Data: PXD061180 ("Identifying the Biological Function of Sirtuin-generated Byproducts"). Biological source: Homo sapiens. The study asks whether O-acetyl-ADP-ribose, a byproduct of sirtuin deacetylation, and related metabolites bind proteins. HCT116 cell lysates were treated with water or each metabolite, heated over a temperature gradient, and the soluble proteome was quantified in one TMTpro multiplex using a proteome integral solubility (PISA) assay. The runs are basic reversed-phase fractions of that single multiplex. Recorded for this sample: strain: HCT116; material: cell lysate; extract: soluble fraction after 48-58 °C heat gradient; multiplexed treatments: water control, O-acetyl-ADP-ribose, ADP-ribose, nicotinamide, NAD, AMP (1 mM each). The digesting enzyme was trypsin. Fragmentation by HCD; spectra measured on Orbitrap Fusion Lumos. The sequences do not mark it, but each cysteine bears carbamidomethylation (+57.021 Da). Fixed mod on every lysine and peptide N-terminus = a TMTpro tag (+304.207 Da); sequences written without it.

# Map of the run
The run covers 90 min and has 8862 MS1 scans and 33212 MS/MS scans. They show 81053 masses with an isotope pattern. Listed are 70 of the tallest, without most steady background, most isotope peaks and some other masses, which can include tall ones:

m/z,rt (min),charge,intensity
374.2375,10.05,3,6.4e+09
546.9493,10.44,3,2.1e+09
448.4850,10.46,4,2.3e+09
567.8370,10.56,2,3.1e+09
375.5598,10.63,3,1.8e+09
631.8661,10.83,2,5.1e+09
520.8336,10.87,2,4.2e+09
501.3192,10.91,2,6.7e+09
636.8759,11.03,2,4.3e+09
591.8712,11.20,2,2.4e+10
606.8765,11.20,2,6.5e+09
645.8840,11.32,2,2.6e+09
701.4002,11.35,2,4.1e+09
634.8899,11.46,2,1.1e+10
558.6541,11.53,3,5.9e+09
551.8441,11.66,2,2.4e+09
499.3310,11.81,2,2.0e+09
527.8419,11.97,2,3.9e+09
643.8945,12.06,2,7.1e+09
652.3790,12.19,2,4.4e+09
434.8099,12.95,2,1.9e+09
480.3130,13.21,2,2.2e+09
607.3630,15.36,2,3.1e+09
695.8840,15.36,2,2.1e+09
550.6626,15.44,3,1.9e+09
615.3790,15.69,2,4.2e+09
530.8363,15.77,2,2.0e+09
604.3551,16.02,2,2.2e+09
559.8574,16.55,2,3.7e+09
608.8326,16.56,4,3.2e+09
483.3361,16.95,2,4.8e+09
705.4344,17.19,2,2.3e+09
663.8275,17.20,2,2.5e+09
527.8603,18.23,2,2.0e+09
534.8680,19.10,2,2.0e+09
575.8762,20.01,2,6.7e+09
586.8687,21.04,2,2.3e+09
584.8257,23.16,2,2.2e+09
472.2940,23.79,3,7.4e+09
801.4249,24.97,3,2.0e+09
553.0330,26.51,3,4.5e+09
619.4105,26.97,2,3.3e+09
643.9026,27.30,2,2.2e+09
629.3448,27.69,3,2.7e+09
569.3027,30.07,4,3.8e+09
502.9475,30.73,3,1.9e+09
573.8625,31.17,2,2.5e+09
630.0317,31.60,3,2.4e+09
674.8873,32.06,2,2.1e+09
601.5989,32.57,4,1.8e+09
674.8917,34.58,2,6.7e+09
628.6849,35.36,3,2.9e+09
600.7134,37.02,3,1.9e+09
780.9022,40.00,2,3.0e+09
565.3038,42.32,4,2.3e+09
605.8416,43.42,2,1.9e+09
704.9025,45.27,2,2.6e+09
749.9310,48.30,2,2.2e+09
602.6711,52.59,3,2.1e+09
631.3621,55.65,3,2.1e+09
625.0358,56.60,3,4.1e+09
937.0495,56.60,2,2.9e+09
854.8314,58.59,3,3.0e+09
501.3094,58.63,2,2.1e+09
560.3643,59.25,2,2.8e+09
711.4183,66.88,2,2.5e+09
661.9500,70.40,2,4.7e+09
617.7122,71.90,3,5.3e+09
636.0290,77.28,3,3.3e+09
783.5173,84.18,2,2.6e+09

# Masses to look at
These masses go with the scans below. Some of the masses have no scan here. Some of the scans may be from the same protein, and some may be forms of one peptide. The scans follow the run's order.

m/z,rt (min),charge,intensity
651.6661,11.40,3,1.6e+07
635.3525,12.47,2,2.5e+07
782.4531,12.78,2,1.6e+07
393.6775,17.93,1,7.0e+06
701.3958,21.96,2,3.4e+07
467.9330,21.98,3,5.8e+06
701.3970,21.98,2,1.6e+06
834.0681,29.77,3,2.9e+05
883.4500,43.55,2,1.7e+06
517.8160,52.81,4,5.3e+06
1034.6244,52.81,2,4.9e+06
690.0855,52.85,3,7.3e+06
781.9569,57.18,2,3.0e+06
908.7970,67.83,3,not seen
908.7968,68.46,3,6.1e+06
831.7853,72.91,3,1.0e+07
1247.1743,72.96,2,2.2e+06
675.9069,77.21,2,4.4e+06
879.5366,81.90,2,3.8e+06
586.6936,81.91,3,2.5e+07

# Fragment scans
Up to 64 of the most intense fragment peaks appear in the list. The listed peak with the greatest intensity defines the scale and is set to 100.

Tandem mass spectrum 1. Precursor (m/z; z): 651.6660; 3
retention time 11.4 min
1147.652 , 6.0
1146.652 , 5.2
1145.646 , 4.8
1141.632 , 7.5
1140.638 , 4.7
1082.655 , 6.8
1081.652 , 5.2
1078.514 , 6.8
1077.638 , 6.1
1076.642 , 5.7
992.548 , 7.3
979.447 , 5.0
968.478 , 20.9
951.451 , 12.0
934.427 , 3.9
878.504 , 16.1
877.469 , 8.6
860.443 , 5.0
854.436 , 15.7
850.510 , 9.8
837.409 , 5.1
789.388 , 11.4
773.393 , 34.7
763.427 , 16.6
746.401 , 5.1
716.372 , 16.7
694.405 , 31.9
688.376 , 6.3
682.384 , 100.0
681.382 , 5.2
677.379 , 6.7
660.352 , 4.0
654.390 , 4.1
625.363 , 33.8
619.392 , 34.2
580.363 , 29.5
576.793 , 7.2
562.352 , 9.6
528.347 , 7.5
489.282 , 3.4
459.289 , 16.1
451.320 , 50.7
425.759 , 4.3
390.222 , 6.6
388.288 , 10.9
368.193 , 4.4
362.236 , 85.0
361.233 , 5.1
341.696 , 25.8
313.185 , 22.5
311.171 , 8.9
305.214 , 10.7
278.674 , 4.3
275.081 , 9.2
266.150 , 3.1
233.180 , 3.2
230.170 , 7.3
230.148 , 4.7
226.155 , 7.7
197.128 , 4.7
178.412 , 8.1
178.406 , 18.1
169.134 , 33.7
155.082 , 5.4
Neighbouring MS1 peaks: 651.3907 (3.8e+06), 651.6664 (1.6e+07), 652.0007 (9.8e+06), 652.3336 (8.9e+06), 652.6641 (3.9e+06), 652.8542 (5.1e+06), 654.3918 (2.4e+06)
Annotation: no assignments
Candidate: no confident match

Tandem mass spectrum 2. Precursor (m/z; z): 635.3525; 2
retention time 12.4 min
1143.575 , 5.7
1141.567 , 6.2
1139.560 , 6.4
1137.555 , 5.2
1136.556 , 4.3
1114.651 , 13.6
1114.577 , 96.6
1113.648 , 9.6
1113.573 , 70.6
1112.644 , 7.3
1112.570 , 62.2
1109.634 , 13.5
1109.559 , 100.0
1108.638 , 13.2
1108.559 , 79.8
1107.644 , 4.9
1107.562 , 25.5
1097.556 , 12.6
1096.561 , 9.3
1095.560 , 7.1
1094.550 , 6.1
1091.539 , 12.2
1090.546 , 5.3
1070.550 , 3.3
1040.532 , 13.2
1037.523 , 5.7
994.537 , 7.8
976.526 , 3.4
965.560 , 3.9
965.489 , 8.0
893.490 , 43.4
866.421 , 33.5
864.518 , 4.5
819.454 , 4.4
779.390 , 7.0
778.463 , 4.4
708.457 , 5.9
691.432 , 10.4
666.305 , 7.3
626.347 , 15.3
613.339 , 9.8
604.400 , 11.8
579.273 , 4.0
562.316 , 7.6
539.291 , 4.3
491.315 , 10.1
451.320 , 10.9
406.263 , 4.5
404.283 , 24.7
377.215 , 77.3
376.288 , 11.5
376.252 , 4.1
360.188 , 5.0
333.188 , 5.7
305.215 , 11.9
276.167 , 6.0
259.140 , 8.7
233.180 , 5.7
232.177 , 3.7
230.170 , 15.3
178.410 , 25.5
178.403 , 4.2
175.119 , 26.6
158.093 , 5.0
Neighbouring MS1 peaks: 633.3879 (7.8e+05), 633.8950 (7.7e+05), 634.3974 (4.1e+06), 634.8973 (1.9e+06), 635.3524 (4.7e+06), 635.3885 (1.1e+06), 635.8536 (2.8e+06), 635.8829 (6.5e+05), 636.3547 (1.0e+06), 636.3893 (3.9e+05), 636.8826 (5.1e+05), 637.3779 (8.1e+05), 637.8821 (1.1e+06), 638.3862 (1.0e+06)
Annotation: 158.093: y1-NH3; 175.119: y1; 259.140: y2-NH3; 276.167: y2; 305.215: cleaved tag; 360.188: y3-NH3; 376.288: a1; 377.215: y3; 404.283: b1; 491.315: b2; 579.273: y5; 604.400: b3; 626.347: prec-H2O 2+; 666.305: y6; 691.432: b4; 778.463: b5; 779.390: y7; 866.421: y8; 893.490: b6; 976.526: b7-H2O; 994.537: b7
Candidate: VSLSSDTTR
Reliability: firm
Protein: RAD51-associated protein 1 (RAD51AP1, Q96B01)

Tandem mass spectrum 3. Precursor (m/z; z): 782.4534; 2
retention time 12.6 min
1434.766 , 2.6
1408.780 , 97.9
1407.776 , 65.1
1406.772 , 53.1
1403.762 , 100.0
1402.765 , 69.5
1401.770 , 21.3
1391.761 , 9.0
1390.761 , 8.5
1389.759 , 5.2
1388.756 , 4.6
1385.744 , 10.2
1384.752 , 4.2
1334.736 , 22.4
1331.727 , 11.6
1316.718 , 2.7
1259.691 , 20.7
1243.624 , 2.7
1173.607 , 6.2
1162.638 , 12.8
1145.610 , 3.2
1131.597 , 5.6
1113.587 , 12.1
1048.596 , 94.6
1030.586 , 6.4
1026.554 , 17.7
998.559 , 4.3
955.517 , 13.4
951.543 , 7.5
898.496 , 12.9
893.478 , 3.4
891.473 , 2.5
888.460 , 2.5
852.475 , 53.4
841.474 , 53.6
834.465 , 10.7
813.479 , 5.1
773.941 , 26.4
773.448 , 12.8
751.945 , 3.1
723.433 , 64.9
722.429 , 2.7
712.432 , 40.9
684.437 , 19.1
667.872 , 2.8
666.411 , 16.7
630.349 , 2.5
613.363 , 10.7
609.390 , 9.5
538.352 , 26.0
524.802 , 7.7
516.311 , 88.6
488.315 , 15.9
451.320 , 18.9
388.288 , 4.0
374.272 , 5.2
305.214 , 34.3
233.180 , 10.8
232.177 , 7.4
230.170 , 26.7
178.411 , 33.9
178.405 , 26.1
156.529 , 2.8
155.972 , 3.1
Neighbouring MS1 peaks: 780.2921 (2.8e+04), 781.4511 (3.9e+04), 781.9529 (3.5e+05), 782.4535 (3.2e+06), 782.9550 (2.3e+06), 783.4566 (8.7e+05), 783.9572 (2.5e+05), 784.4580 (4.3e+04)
Annotation: 305.214: cleaved tag; 374.272: a1; 451.320: y1; 488.315: a2; 516.311: b2; 524.802: y8 2+; 538.352: y2; 609.390: y3; 613.363: b3; 666.411: y4; 684.437: a4; 712.432: b4; 723.433: y5; 773.448: prec-H2O 2+; 773.941: prec-NH3 2+; 813.479: a5; 834.465: y6-H2O; 841.474: b5; 852.475: y6; 898.496: b6; 951.543: y7; 955.517: b7; 998.559: a8; 1026.554: b8; 1030.586: y8-H2O; 1048.596: y8; 1113.587: b9; 1145.610: y9-NH3; 1162.638: y9
Candidate: PNPVEGGASK
Reliability: firm
Protein: Glutamate--cysteine ligase catalytic subunit (GCLC, P48506)

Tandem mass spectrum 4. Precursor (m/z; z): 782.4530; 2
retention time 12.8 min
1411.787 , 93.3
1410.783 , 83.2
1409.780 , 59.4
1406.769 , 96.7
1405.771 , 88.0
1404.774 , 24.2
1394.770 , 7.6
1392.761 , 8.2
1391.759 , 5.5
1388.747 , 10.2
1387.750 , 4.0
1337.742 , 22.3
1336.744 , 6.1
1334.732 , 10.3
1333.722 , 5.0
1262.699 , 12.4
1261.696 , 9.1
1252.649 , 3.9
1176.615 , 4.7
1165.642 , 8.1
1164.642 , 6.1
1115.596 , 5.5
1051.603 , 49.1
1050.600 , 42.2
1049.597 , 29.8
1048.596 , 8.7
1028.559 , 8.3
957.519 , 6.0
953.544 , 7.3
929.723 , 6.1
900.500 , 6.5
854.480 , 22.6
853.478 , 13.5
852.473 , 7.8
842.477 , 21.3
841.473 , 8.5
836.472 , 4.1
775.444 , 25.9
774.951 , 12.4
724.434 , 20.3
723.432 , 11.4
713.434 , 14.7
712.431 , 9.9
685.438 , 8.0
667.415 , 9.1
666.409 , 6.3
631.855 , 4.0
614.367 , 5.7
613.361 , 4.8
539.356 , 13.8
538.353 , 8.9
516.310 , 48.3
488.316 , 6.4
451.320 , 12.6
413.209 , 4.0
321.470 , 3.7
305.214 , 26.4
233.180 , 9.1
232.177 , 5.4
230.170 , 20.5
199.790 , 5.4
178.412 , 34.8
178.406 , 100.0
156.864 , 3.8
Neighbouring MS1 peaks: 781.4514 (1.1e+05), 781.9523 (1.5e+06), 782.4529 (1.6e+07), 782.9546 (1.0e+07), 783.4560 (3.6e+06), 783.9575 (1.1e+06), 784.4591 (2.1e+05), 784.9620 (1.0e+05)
Same precursor as scan 3 and at about the same time. The peaks in common include scan 3's b4, b5, y1, y2, y4, y5, y6 and y8.
Annotation: 305.214: cleaved tag; 451.320: y1; 488.316: a2; 516.310: b2; 538.353: y2; 613.361: b3; 666.409: y4; 712.431: b4; 723.432: y5; 841.473: b5; 852.473: y6; 1048.596: y8
Candidate: PNPVEGGASK
Reliability: good
Protein: Glutamate--cysteine ligase catalytic subunit (GCLC, P48506)

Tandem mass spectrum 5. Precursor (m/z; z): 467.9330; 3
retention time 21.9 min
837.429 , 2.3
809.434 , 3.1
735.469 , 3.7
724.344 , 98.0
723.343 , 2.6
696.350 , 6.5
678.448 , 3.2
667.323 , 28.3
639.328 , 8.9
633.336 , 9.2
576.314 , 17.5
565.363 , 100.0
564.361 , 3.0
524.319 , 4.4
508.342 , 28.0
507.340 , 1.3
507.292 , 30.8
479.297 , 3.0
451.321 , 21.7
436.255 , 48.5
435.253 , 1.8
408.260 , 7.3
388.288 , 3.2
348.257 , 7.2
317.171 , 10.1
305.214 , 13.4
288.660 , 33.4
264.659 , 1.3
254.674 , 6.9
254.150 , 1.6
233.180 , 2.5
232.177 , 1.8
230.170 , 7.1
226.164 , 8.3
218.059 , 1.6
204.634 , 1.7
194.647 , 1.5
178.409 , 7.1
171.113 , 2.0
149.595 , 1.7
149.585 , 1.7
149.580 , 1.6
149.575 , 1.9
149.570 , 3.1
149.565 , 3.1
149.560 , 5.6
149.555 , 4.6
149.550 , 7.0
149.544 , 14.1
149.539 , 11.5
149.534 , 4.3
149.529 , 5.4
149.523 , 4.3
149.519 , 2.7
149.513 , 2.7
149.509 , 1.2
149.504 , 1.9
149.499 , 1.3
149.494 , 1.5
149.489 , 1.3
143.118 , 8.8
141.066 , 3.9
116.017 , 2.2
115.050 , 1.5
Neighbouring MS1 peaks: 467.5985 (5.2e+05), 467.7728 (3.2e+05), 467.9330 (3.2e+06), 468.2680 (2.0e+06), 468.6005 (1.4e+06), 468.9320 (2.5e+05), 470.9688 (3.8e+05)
Annotation: 115.050: int GG; 143.118: int GL-CO; 171.113: int GL; 218.059: int CG; 226.164: y1 2+; 254.674: y2 2+; 305.214: cleaved tag; 408.260: a1; 436.255: b1; 451.321: y1; 479.297: a2; 507.292: b2; 508.342: y2; 565.363: y3; 639.328: a3; 667.323: b3; 678.448: y4; 696.350: a4; 724.344: b4; 735.469: y5; 809.434: a5; 837.429: b5
Candidate: MACGLGGK
Reliability: firm
Protein: Importin-5 (IPO5, O00410)

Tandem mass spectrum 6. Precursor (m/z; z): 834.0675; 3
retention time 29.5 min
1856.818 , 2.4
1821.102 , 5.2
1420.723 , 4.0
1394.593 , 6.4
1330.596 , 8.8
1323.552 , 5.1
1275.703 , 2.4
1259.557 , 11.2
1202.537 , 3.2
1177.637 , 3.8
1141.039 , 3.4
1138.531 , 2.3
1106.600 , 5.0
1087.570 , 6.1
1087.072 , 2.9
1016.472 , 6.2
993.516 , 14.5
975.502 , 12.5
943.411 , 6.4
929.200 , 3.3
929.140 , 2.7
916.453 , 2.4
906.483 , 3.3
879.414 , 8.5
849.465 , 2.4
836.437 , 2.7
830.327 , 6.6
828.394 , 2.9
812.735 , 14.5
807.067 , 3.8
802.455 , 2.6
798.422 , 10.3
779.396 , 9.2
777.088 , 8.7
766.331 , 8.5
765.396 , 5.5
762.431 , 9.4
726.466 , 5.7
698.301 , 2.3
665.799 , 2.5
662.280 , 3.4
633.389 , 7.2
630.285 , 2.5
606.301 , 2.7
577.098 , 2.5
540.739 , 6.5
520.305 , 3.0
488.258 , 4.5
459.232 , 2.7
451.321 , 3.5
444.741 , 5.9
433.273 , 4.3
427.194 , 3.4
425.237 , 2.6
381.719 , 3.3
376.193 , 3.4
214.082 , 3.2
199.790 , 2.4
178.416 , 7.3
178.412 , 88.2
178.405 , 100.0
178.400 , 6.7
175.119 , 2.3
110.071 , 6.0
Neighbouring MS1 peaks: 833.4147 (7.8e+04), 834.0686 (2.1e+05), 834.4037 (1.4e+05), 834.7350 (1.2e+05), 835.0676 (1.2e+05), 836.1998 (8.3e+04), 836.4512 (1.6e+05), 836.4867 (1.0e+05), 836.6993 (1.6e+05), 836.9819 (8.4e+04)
Annotation: 110.071: immonium H; 175.119: y1; 376.193: y4; 433.273: b1; 459.232: y5-CH4SO; 520.305: b2; 540.739: y9 2+; 606.301: y6-CH4SO; 630.285: y12-CH4SO 2+; 633.389: b3; 662.280: y12 2+; 762.431: b4; 766.331: y7-CH4SO; 779.396: b13 2+; 812.735: prec-CH4SO 3+; 828.394: prec-NH3 3+; 830.327: y7; 849.465: b5; 879.414: y8-CH4SO; 906.483: b6; 943.411: y8; 975.502: b7-H2O; 993.516: b7; 1016.472: y9-CH4SO; 1106.600: b8; 1177.637: b9; 1202.537: y11-CH4SO; 1259.557: y12-CH4SO; 1323.552: y12; 1330.596: y13-CH4SO; 1394.593: y13; 1420.723: b12
Candidate: QSIESGSIAGGEHLCFM(ox)GSGR
Reliability: firm
Protein: TBC1 domain family member 23 (TBC1D23, Q9NUY8)

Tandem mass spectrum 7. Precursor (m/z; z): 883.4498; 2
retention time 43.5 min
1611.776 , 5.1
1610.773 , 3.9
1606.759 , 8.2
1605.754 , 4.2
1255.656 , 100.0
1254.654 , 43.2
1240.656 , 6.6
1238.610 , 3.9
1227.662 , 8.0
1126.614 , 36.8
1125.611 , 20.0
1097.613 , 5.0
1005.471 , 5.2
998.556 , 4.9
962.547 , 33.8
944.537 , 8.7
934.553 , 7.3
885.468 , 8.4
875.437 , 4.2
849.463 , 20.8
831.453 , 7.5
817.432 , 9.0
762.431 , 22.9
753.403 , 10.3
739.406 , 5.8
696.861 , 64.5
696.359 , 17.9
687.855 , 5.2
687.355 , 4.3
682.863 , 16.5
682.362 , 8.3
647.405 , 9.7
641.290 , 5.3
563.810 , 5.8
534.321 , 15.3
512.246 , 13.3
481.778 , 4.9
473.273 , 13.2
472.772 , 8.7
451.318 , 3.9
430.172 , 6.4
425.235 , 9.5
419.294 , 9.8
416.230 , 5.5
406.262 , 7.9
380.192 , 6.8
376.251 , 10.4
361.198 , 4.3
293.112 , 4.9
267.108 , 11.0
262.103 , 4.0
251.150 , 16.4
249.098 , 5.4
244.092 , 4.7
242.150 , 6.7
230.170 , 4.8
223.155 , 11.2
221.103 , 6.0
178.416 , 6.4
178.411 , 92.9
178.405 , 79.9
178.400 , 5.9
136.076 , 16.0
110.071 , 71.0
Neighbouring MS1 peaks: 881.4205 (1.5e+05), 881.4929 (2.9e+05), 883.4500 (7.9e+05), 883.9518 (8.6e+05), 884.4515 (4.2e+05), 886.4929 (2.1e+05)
Annotation: 110.071: immonium H; 136.076: immonium Y; 244.092: y2-H2O; 262.103: y2; 380.192: int EHI; 406.262: b1; 430.172: int YEH; 512.246: y4; 534.321: b2; 641.290: y5; 647.405: b3; 687.355: b9-H2O 2+; 687.855: b9-H2O 2+ isotope; 696.359: b9 2+; 762.431: b4; 831.453: b5-H2O; 849.463: b5; 934.553: a6; 944.537: b6-H2O; 962.547: b6; 1097.613: a7; 1125.611: b7; 1254.654: b8
Candidate: TQIDSLYEHIQD
Reliability: firm
Protein: Long-chain-fatty-acid--CoA ligase 5 (ACSL5, Q9ULC5)

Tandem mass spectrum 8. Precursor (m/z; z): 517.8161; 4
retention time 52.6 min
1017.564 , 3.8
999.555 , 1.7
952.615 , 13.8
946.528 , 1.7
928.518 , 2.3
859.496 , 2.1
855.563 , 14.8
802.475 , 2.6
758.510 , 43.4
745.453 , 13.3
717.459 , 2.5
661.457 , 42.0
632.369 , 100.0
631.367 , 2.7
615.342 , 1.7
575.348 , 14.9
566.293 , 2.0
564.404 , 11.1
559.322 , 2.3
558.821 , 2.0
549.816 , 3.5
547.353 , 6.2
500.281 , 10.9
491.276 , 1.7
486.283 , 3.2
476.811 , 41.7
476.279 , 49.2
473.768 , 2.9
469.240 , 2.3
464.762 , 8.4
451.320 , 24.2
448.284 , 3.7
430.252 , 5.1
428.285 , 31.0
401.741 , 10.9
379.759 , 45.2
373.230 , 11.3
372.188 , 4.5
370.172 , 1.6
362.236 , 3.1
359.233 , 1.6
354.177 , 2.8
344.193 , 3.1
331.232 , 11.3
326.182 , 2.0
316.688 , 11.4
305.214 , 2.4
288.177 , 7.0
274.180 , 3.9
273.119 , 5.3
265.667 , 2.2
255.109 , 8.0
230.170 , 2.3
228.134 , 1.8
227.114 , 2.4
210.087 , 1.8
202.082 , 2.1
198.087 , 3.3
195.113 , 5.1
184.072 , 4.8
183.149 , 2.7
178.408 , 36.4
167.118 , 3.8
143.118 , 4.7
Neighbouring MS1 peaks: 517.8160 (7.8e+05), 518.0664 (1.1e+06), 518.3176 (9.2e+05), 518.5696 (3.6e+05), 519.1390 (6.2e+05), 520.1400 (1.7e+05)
Annotation: 167.118: int PP-CO; 184.072: int GGS-H2O; 195.113: int PP; 202.082: int GGS; 228.134: int GIG; 273.119: int GGSA; 305.214: cleaved tag; 331.232: y3 2+; 362.236: b1; 379.759: y4 2+; 428.285: y5 2+; 448.284: a2; 451.320: y1; 476.279: b2; 476.811: y6 2+; 547.353: a3; 564.404: y2; 575.348: b3; 615.342: b4-NH3; 632.369: b4; 661.457: y3; 717.459: a5; 745.453: b5; 758.510: y4; 802.475: b6; 855.563: y5; 859.496: b7; 928.518: b8-H2O; 946.528: b8; 952.615: y6; 999.555: b9-H2O; 1017.564: b9
Candidate: GNVGIGGSAVPPPPIK
Reliability: firm
Protein: YTH domain-containing family protein 3 (YTHDF3, Q7Z739)

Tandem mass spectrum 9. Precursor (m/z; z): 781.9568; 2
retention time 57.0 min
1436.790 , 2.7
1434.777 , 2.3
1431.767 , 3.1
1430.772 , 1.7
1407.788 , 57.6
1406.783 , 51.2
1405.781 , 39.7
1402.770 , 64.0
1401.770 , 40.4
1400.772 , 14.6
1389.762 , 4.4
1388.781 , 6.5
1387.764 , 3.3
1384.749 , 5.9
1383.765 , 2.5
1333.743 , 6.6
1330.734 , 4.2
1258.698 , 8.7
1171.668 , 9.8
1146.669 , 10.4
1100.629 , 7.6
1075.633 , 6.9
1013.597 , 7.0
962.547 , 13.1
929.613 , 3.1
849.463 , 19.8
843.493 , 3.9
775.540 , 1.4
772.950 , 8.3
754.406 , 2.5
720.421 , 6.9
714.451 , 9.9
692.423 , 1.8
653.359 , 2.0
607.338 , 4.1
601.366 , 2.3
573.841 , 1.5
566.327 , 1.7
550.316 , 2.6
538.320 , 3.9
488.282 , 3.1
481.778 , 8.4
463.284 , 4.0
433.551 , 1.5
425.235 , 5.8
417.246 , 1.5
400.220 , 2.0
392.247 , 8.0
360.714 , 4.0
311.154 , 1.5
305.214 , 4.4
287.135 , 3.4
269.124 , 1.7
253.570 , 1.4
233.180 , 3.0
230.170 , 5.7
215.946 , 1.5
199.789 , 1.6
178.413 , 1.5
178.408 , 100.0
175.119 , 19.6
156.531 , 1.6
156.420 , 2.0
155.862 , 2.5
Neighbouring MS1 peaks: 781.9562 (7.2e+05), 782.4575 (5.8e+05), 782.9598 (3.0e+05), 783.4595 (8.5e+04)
Annotation: 175.119: y1; 287.135: y2-NH3; 305.214: cleaved tag; 392.247: b1; 400.220: y3-NH3; 417.246: y3; 463.284: b2; 488.282: y4; 550.316: b3; 601.366: y5; 607.338: b4; 692.423: a5; 714.451: y6; 720.421: b5; 772.950: prec-H2O 2+; 843.493: y7; 849.463: b6; 962.547: b7; 1013.597: y9; 1075.633: b8; 1100.629: y10; 1146.669: b9; 1171.668: y11
Candidate: SASGIEILAIER
Reliability: firm
Protein: TBC1 domain family member 23 (TBC1D23, Q9NUY8)

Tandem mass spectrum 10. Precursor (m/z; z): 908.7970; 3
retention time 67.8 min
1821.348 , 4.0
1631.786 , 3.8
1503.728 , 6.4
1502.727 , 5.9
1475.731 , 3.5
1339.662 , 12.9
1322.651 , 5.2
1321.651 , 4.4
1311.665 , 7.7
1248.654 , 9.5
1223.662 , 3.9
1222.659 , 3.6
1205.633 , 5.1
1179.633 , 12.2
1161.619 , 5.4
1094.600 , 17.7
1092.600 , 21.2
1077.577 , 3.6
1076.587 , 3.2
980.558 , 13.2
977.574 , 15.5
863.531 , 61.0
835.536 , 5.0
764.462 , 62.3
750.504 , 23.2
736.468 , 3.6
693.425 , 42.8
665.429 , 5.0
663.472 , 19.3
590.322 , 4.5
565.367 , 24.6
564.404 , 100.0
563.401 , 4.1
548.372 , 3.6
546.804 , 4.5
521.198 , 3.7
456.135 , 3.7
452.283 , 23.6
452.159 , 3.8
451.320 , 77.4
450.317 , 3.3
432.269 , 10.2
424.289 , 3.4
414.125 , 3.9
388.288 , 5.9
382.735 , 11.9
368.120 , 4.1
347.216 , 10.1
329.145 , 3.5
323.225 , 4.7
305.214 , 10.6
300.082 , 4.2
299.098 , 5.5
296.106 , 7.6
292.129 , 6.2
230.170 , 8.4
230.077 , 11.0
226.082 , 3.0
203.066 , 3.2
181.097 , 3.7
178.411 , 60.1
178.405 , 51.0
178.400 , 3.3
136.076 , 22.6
Annotation: 136.076: immonium Y; 203.066: int DS; 230.077: int ND; 292.129: int YQ; 305.214: cleaved tag; 329.145: int VND; 424.289: a1; 451.320: y1; 452.159: int CYQ; 452.283: b1; 521.198: int YQND; 564.404: y2; 565.367: b2; 663.472: y3; 665.429: a3; 693.425: b3; 736.468: a4; 750.504: y4; 764.462: b4; 835.536: a5; 863.531: b5; 977.574: b6; 980.558: y6; 1076.587: y7-H2O; 1077.577: y7-NH3; 1092.600: b7; 1094.600: y7; 1161.619: b8-H2O; 1179.633: b8; 1205.633: y8-NH3; 1222.659: y8; 1223.662: y8 isotope; 1311.665: a9; 1321.651: b9-H2O; 1322.651: b9-H2O isotope; 1339.662: b9; 1502.727: b10; 1503.728: b10 isotope
Candidate: FLQAVNDSCYQNDDSVLK
Reliability: firm
Protein: Importin-5 (IPO5, O00410)

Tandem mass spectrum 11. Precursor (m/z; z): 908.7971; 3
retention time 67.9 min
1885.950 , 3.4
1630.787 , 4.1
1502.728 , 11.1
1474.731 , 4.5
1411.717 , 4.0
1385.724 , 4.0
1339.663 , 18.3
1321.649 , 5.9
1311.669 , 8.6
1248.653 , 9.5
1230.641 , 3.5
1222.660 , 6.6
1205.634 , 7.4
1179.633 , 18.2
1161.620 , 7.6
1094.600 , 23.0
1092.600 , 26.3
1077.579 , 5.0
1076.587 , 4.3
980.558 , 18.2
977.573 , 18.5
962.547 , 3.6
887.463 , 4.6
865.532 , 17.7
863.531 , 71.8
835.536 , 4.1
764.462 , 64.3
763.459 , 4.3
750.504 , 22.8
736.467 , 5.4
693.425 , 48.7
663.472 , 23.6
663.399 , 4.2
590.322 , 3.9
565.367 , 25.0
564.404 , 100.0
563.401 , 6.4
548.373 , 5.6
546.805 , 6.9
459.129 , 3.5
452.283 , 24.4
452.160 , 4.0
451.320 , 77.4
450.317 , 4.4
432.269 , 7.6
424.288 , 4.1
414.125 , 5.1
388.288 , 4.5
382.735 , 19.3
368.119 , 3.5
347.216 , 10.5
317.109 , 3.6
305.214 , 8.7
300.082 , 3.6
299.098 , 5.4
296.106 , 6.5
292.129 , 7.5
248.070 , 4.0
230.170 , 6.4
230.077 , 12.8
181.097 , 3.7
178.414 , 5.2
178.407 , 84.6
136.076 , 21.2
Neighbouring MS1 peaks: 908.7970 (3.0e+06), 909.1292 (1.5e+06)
The same precursor as scan 10 and at about the same time. The peaks in common include scan 10's b10, y1, y2, y3, y4, y6, y7 and y8.
Annotation: 136.076: immonium Y; 230.077: int ND; 248.070: int SC; 292.129: int YQ; 299.098: int NDS-H2O; 305.214: cleaved tag; 317.109: int NDS; 424.288: a1; 451.320: y1; 452.160: int CYQ; 452.283: b1; 564.404: y2; 565.367: b2; 663.472: y3; 693.425: b3; 736.467: a4; 750.504: y4; 764.462: b4; 835.536: a5; 863.531: b5; 865.532: y5; 962.547: y6-H2O; 977.573: b6; 980.558: y6; 1076.587: y7-H2O; 1077.579: y7-NH3; 1092.600: b7; 1094.600: y7; 1161.620: b8-H2O; 1179.633: b8; 1205.634: y8-NH3; 1222.660: y8; 1311.669: a9; 1321.649: b9-H2O; 1339.663: b9; 1385.724: y9; 1474.731: a10; 1502.728: b10; 1630.787: b11
Candidate: FLQAVNDSCYQNDDSVLK
Reliability: firm
Protein: Importin-5 (IPO5, O00410)

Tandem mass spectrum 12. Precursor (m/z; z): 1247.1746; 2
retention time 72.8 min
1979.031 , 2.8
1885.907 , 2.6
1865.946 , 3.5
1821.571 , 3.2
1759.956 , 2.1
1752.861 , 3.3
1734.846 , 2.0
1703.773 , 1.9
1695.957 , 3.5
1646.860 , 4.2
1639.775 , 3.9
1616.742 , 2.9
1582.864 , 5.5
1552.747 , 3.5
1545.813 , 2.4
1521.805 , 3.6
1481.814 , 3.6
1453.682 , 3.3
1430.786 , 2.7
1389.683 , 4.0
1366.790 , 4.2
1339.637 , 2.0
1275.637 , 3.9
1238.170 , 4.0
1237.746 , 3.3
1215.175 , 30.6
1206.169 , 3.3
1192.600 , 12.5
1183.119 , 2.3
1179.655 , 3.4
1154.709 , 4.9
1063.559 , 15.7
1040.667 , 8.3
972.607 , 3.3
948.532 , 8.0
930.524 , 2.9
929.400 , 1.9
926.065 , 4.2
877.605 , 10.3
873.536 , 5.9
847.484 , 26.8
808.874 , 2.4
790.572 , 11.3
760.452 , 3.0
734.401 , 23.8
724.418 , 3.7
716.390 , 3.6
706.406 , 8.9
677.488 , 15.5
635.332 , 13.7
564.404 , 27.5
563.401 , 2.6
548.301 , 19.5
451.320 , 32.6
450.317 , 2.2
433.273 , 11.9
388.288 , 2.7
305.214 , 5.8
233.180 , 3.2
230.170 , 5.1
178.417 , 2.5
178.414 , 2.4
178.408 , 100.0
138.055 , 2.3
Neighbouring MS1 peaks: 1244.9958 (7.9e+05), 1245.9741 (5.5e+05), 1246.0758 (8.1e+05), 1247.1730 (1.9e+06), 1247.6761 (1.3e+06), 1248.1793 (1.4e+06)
Annotation: 305.214: cleaved tag; 433.273: b1; 451.320: y1; 548.301: b2; 564.404: y2; 635.332: b3; 677.488: y3; 706.406: a4; 716.390: b4-H2O; 734.401: b4; 790.572: y4; 847.484: b5; 877.605: y5; 930.524: b6-H2O; 948.532: b6; 1040.667: y6; 1063.559: b7; 1154.709: y7; 1192.600: b8; 1215.175: prec-CH4SO 2+; 1237.746: y8-CH4SO; 1238.170: prec-H2O 2+; 1275.637: b9-CH4SO; 1339.637: b9; 1366.790: y9-CH4SO; 1389.683: b10-CH4SO; 1430.786: y9; 1453.682: b10; 1481.814: y10-CH4SO; 1545.813: y10; 1552.747: b11-CH4SO; 1582.864: y11-CH4SO; 1616.742: b11; 1639.775: b12-CH4SO; 1646.860: y11; 1695.957: y12-CH4SO; 1703.773: b12; 1752.861: b13-CH4SO; 1759.956: y12; 1865.946: b14-CH4SO; 1979.031: b15-CH4SO
Candidate: QDSVITDEM(ox)NYSLILK
Reliability: firm
Protein: Glutamate--cysteine ligase catalytic subunit (GCLC, P48506)

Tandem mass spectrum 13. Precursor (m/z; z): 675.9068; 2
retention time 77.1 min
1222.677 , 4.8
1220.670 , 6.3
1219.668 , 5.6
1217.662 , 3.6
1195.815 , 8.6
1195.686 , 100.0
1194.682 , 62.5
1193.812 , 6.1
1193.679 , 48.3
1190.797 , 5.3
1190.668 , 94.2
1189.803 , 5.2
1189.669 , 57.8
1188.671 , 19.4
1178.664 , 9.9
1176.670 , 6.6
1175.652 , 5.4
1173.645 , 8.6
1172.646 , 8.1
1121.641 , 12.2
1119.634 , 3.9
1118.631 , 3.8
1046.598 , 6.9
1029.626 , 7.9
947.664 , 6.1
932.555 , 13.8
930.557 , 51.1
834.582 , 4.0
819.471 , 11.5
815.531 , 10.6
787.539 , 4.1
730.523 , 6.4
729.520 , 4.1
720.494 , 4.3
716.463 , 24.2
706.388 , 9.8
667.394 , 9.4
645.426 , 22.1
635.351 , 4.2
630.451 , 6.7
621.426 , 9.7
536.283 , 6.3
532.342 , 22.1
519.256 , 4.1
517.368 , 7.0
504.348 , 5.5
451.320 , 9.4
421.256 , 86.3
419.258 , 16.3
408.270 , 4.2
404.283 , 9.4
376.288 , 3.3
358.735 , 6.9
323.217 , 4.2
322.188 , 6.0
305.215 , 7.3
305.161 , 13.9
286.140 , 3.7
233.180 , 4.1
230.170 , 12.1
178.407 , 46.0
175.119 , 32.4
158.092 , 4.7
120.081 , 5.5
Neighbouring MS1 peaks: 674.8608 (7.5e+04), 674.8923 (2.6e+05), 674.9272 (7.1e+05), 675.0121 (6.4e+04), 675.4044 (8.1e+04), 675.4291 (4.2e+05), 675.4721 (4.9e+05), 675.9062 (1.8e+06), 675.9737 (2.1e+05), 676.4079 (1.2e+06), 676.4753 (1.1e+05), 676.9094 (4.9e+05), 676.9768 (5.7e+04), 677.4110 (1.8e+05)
Annotation: 120.081: immonium F; 158.092: y1-NH3; 175.119: y1; 286.140: int AVD; 305.161: y2-NH3; 305.215: cleaved tag; 322.188: y2; 419.258: b1; 421.256: y3; 504.348: a2; 519.256: y4-NH3; 532.342: b2; 536.283: y4; 635.351: y5; 645.426: b3; 667.394: prec-NH3 2+; 706.388: y6; 716.463: b4; 787.539: a5; 815.531: b5; 819.471: y7; 930.557: b6; 932.555: y8; 1029.626: b7
Candidate: NLLAVDVFR
Reliability: firm
Protein: Sterol regulatory element-binding protein cleavage-activating protein (SCAP, Q12770)
Likely interfering peptide: VLLVGLK [z=2] - 451.320: y1; 517.368: b2; 621.426: y3; 630.451: b3; 720.494: y4; 729.520: b4

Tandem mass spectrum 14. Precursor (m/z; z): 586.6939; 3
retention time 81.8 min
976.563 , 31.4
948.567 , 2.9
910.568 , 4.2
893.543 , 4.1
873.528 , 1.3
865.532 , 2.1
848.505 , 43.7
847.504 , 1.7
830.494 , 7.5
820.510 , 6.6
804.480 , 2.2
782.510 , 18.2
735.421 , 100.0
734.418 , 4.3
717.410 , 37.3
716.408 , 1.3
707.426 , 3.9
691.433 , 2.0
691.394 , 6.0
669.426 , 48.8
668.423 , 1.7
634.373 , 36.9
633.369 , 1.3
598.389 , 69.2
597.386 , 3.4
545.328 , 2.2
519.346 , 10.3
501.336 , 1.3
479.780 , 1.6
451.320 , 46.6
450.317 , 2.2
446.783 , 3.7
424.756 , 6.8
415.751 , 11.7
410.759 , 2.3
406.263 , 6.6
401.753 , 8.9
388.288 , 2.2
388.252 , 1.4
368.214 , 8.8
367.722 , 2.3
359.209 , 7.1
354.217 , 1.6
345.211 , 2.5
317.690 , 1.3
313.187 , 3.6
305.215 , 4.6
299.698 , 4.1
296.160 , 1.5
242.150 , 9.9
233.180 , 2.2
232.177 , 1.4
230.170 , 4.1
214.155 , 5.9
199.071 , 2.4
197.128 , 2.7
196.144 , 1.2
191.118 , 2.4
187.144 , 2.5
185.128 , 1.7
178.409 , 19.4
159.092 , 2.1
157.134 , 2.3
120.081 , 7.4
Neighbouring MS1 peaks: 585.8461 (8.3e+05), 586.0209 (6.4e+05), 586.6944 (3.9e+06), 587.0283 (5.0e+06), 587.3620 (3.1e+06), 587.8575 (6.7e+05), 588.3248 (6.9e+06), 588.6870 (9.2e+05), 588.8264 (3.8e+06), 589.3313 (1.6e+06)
Annotation: 120.081: immonium F; 157.134: int LA-CO; 185.128: int LA; 214.155: int IQ-CO; 242.150: int IQ; 299.698: y2 2+; 305.215: cleaved tag; 313.187: int QLA; 406.263: b1; 451.320: y1; 501.336: b2-H2O; 519.346: b2; 598.389: y2; 634.373: b3; 669.426: y3; 707.426: a4; 717.410: b4-H2O; 735.421: b4; 782.510: y4; 820.510: a5; 830.494: b5-H2O; 848.505: b5; 893.543: y5-NH3; 910.568: y5; 948.567: a6; 976.563: b6
Candidate: TLDTIQLAFK
Reliability: firm
Protein: Lysophosphatidylcholine acyltransferase 1 (LPCAT1, Q8NF37)

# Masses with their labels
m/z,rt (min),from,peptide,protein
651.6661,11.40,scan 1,unknown,-
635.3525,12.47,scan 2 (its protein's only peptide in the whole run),VSLSSDTTR,RAD51AP1 (rests on one peptide)
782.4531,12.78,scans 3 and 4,PNPVEGGASK,GCLC
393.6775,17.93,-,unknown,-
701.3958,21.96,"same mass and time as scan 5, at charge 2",MACGLGGK,IPO5
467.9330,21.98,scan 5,MACGLGGK,IPO5
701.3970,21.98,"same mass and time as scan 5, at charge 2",MACGLGGK,IPO5
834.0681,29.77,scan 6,QSIESGSIAGGEHLCFM(ox)GSGR,TBC1D23
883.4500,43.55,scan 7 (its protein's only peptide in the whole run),TQIDSLYEHIQD,ACSL5 (rests on one peptide)
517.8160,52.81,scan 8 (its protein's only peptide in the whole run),GNVGIGGSAVPPPPIK,YTHDF3 (rests on one peptide)
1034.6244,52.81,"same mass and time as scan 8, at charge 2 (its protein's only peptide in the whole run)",GNVGIGGSAVPPPPIK,YTHDF3 (rests on one peptide)
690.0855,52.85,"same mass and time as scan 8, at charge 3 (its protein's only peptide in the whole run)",GNVGIGGSAVPPPPIK,YTHDF3 (rests on one peptide)
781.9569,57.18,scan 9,SASGIEILAIER,TBC1D23
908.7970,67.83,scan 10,FLQAVNDSCYQNDDSVLK,IPO5
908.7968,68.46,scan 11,FLQAVNDSCYQNDDSVLK,IPO5
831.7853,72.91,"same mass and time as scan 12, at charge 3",QDSVITDEM(ox)NYSLILK,GCLC
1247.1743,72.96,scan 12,QDSVITDEM(ox)NYSLILK,GCLC
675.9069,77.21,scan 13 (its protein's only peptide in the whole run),NLLAVDVFR,SCAP (rests on one peptide)
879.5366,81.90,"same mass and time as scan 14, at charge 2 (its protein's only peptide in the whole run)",TLDTIQLAFK,LPCAT1 (rests on one peptide)
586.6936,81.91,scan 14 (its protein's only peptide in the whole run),TLDTIQLAFK,LPCAT1 (rests on one peptide)

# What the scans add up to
- Scans 3, 4 and 12: 2 peptides of Glutamate--cysteine ligase catalytic subunit (GCLC, P48506). These scans cover residues 162-171 and 589-604 of its 637 residues.
- Scans 5, 10 and 11: 2 peptides of Importin-5 (IPO5, O00410). These scans cover residues 221-238 and 346-353 of its 1097 residues.
- Scans 6 and 9: 2 peptides of TBC1 domain family member 23 (TBC1D23, Q9NUY8). These scans cover residues 385-405 and 662-673 of its 699 residues.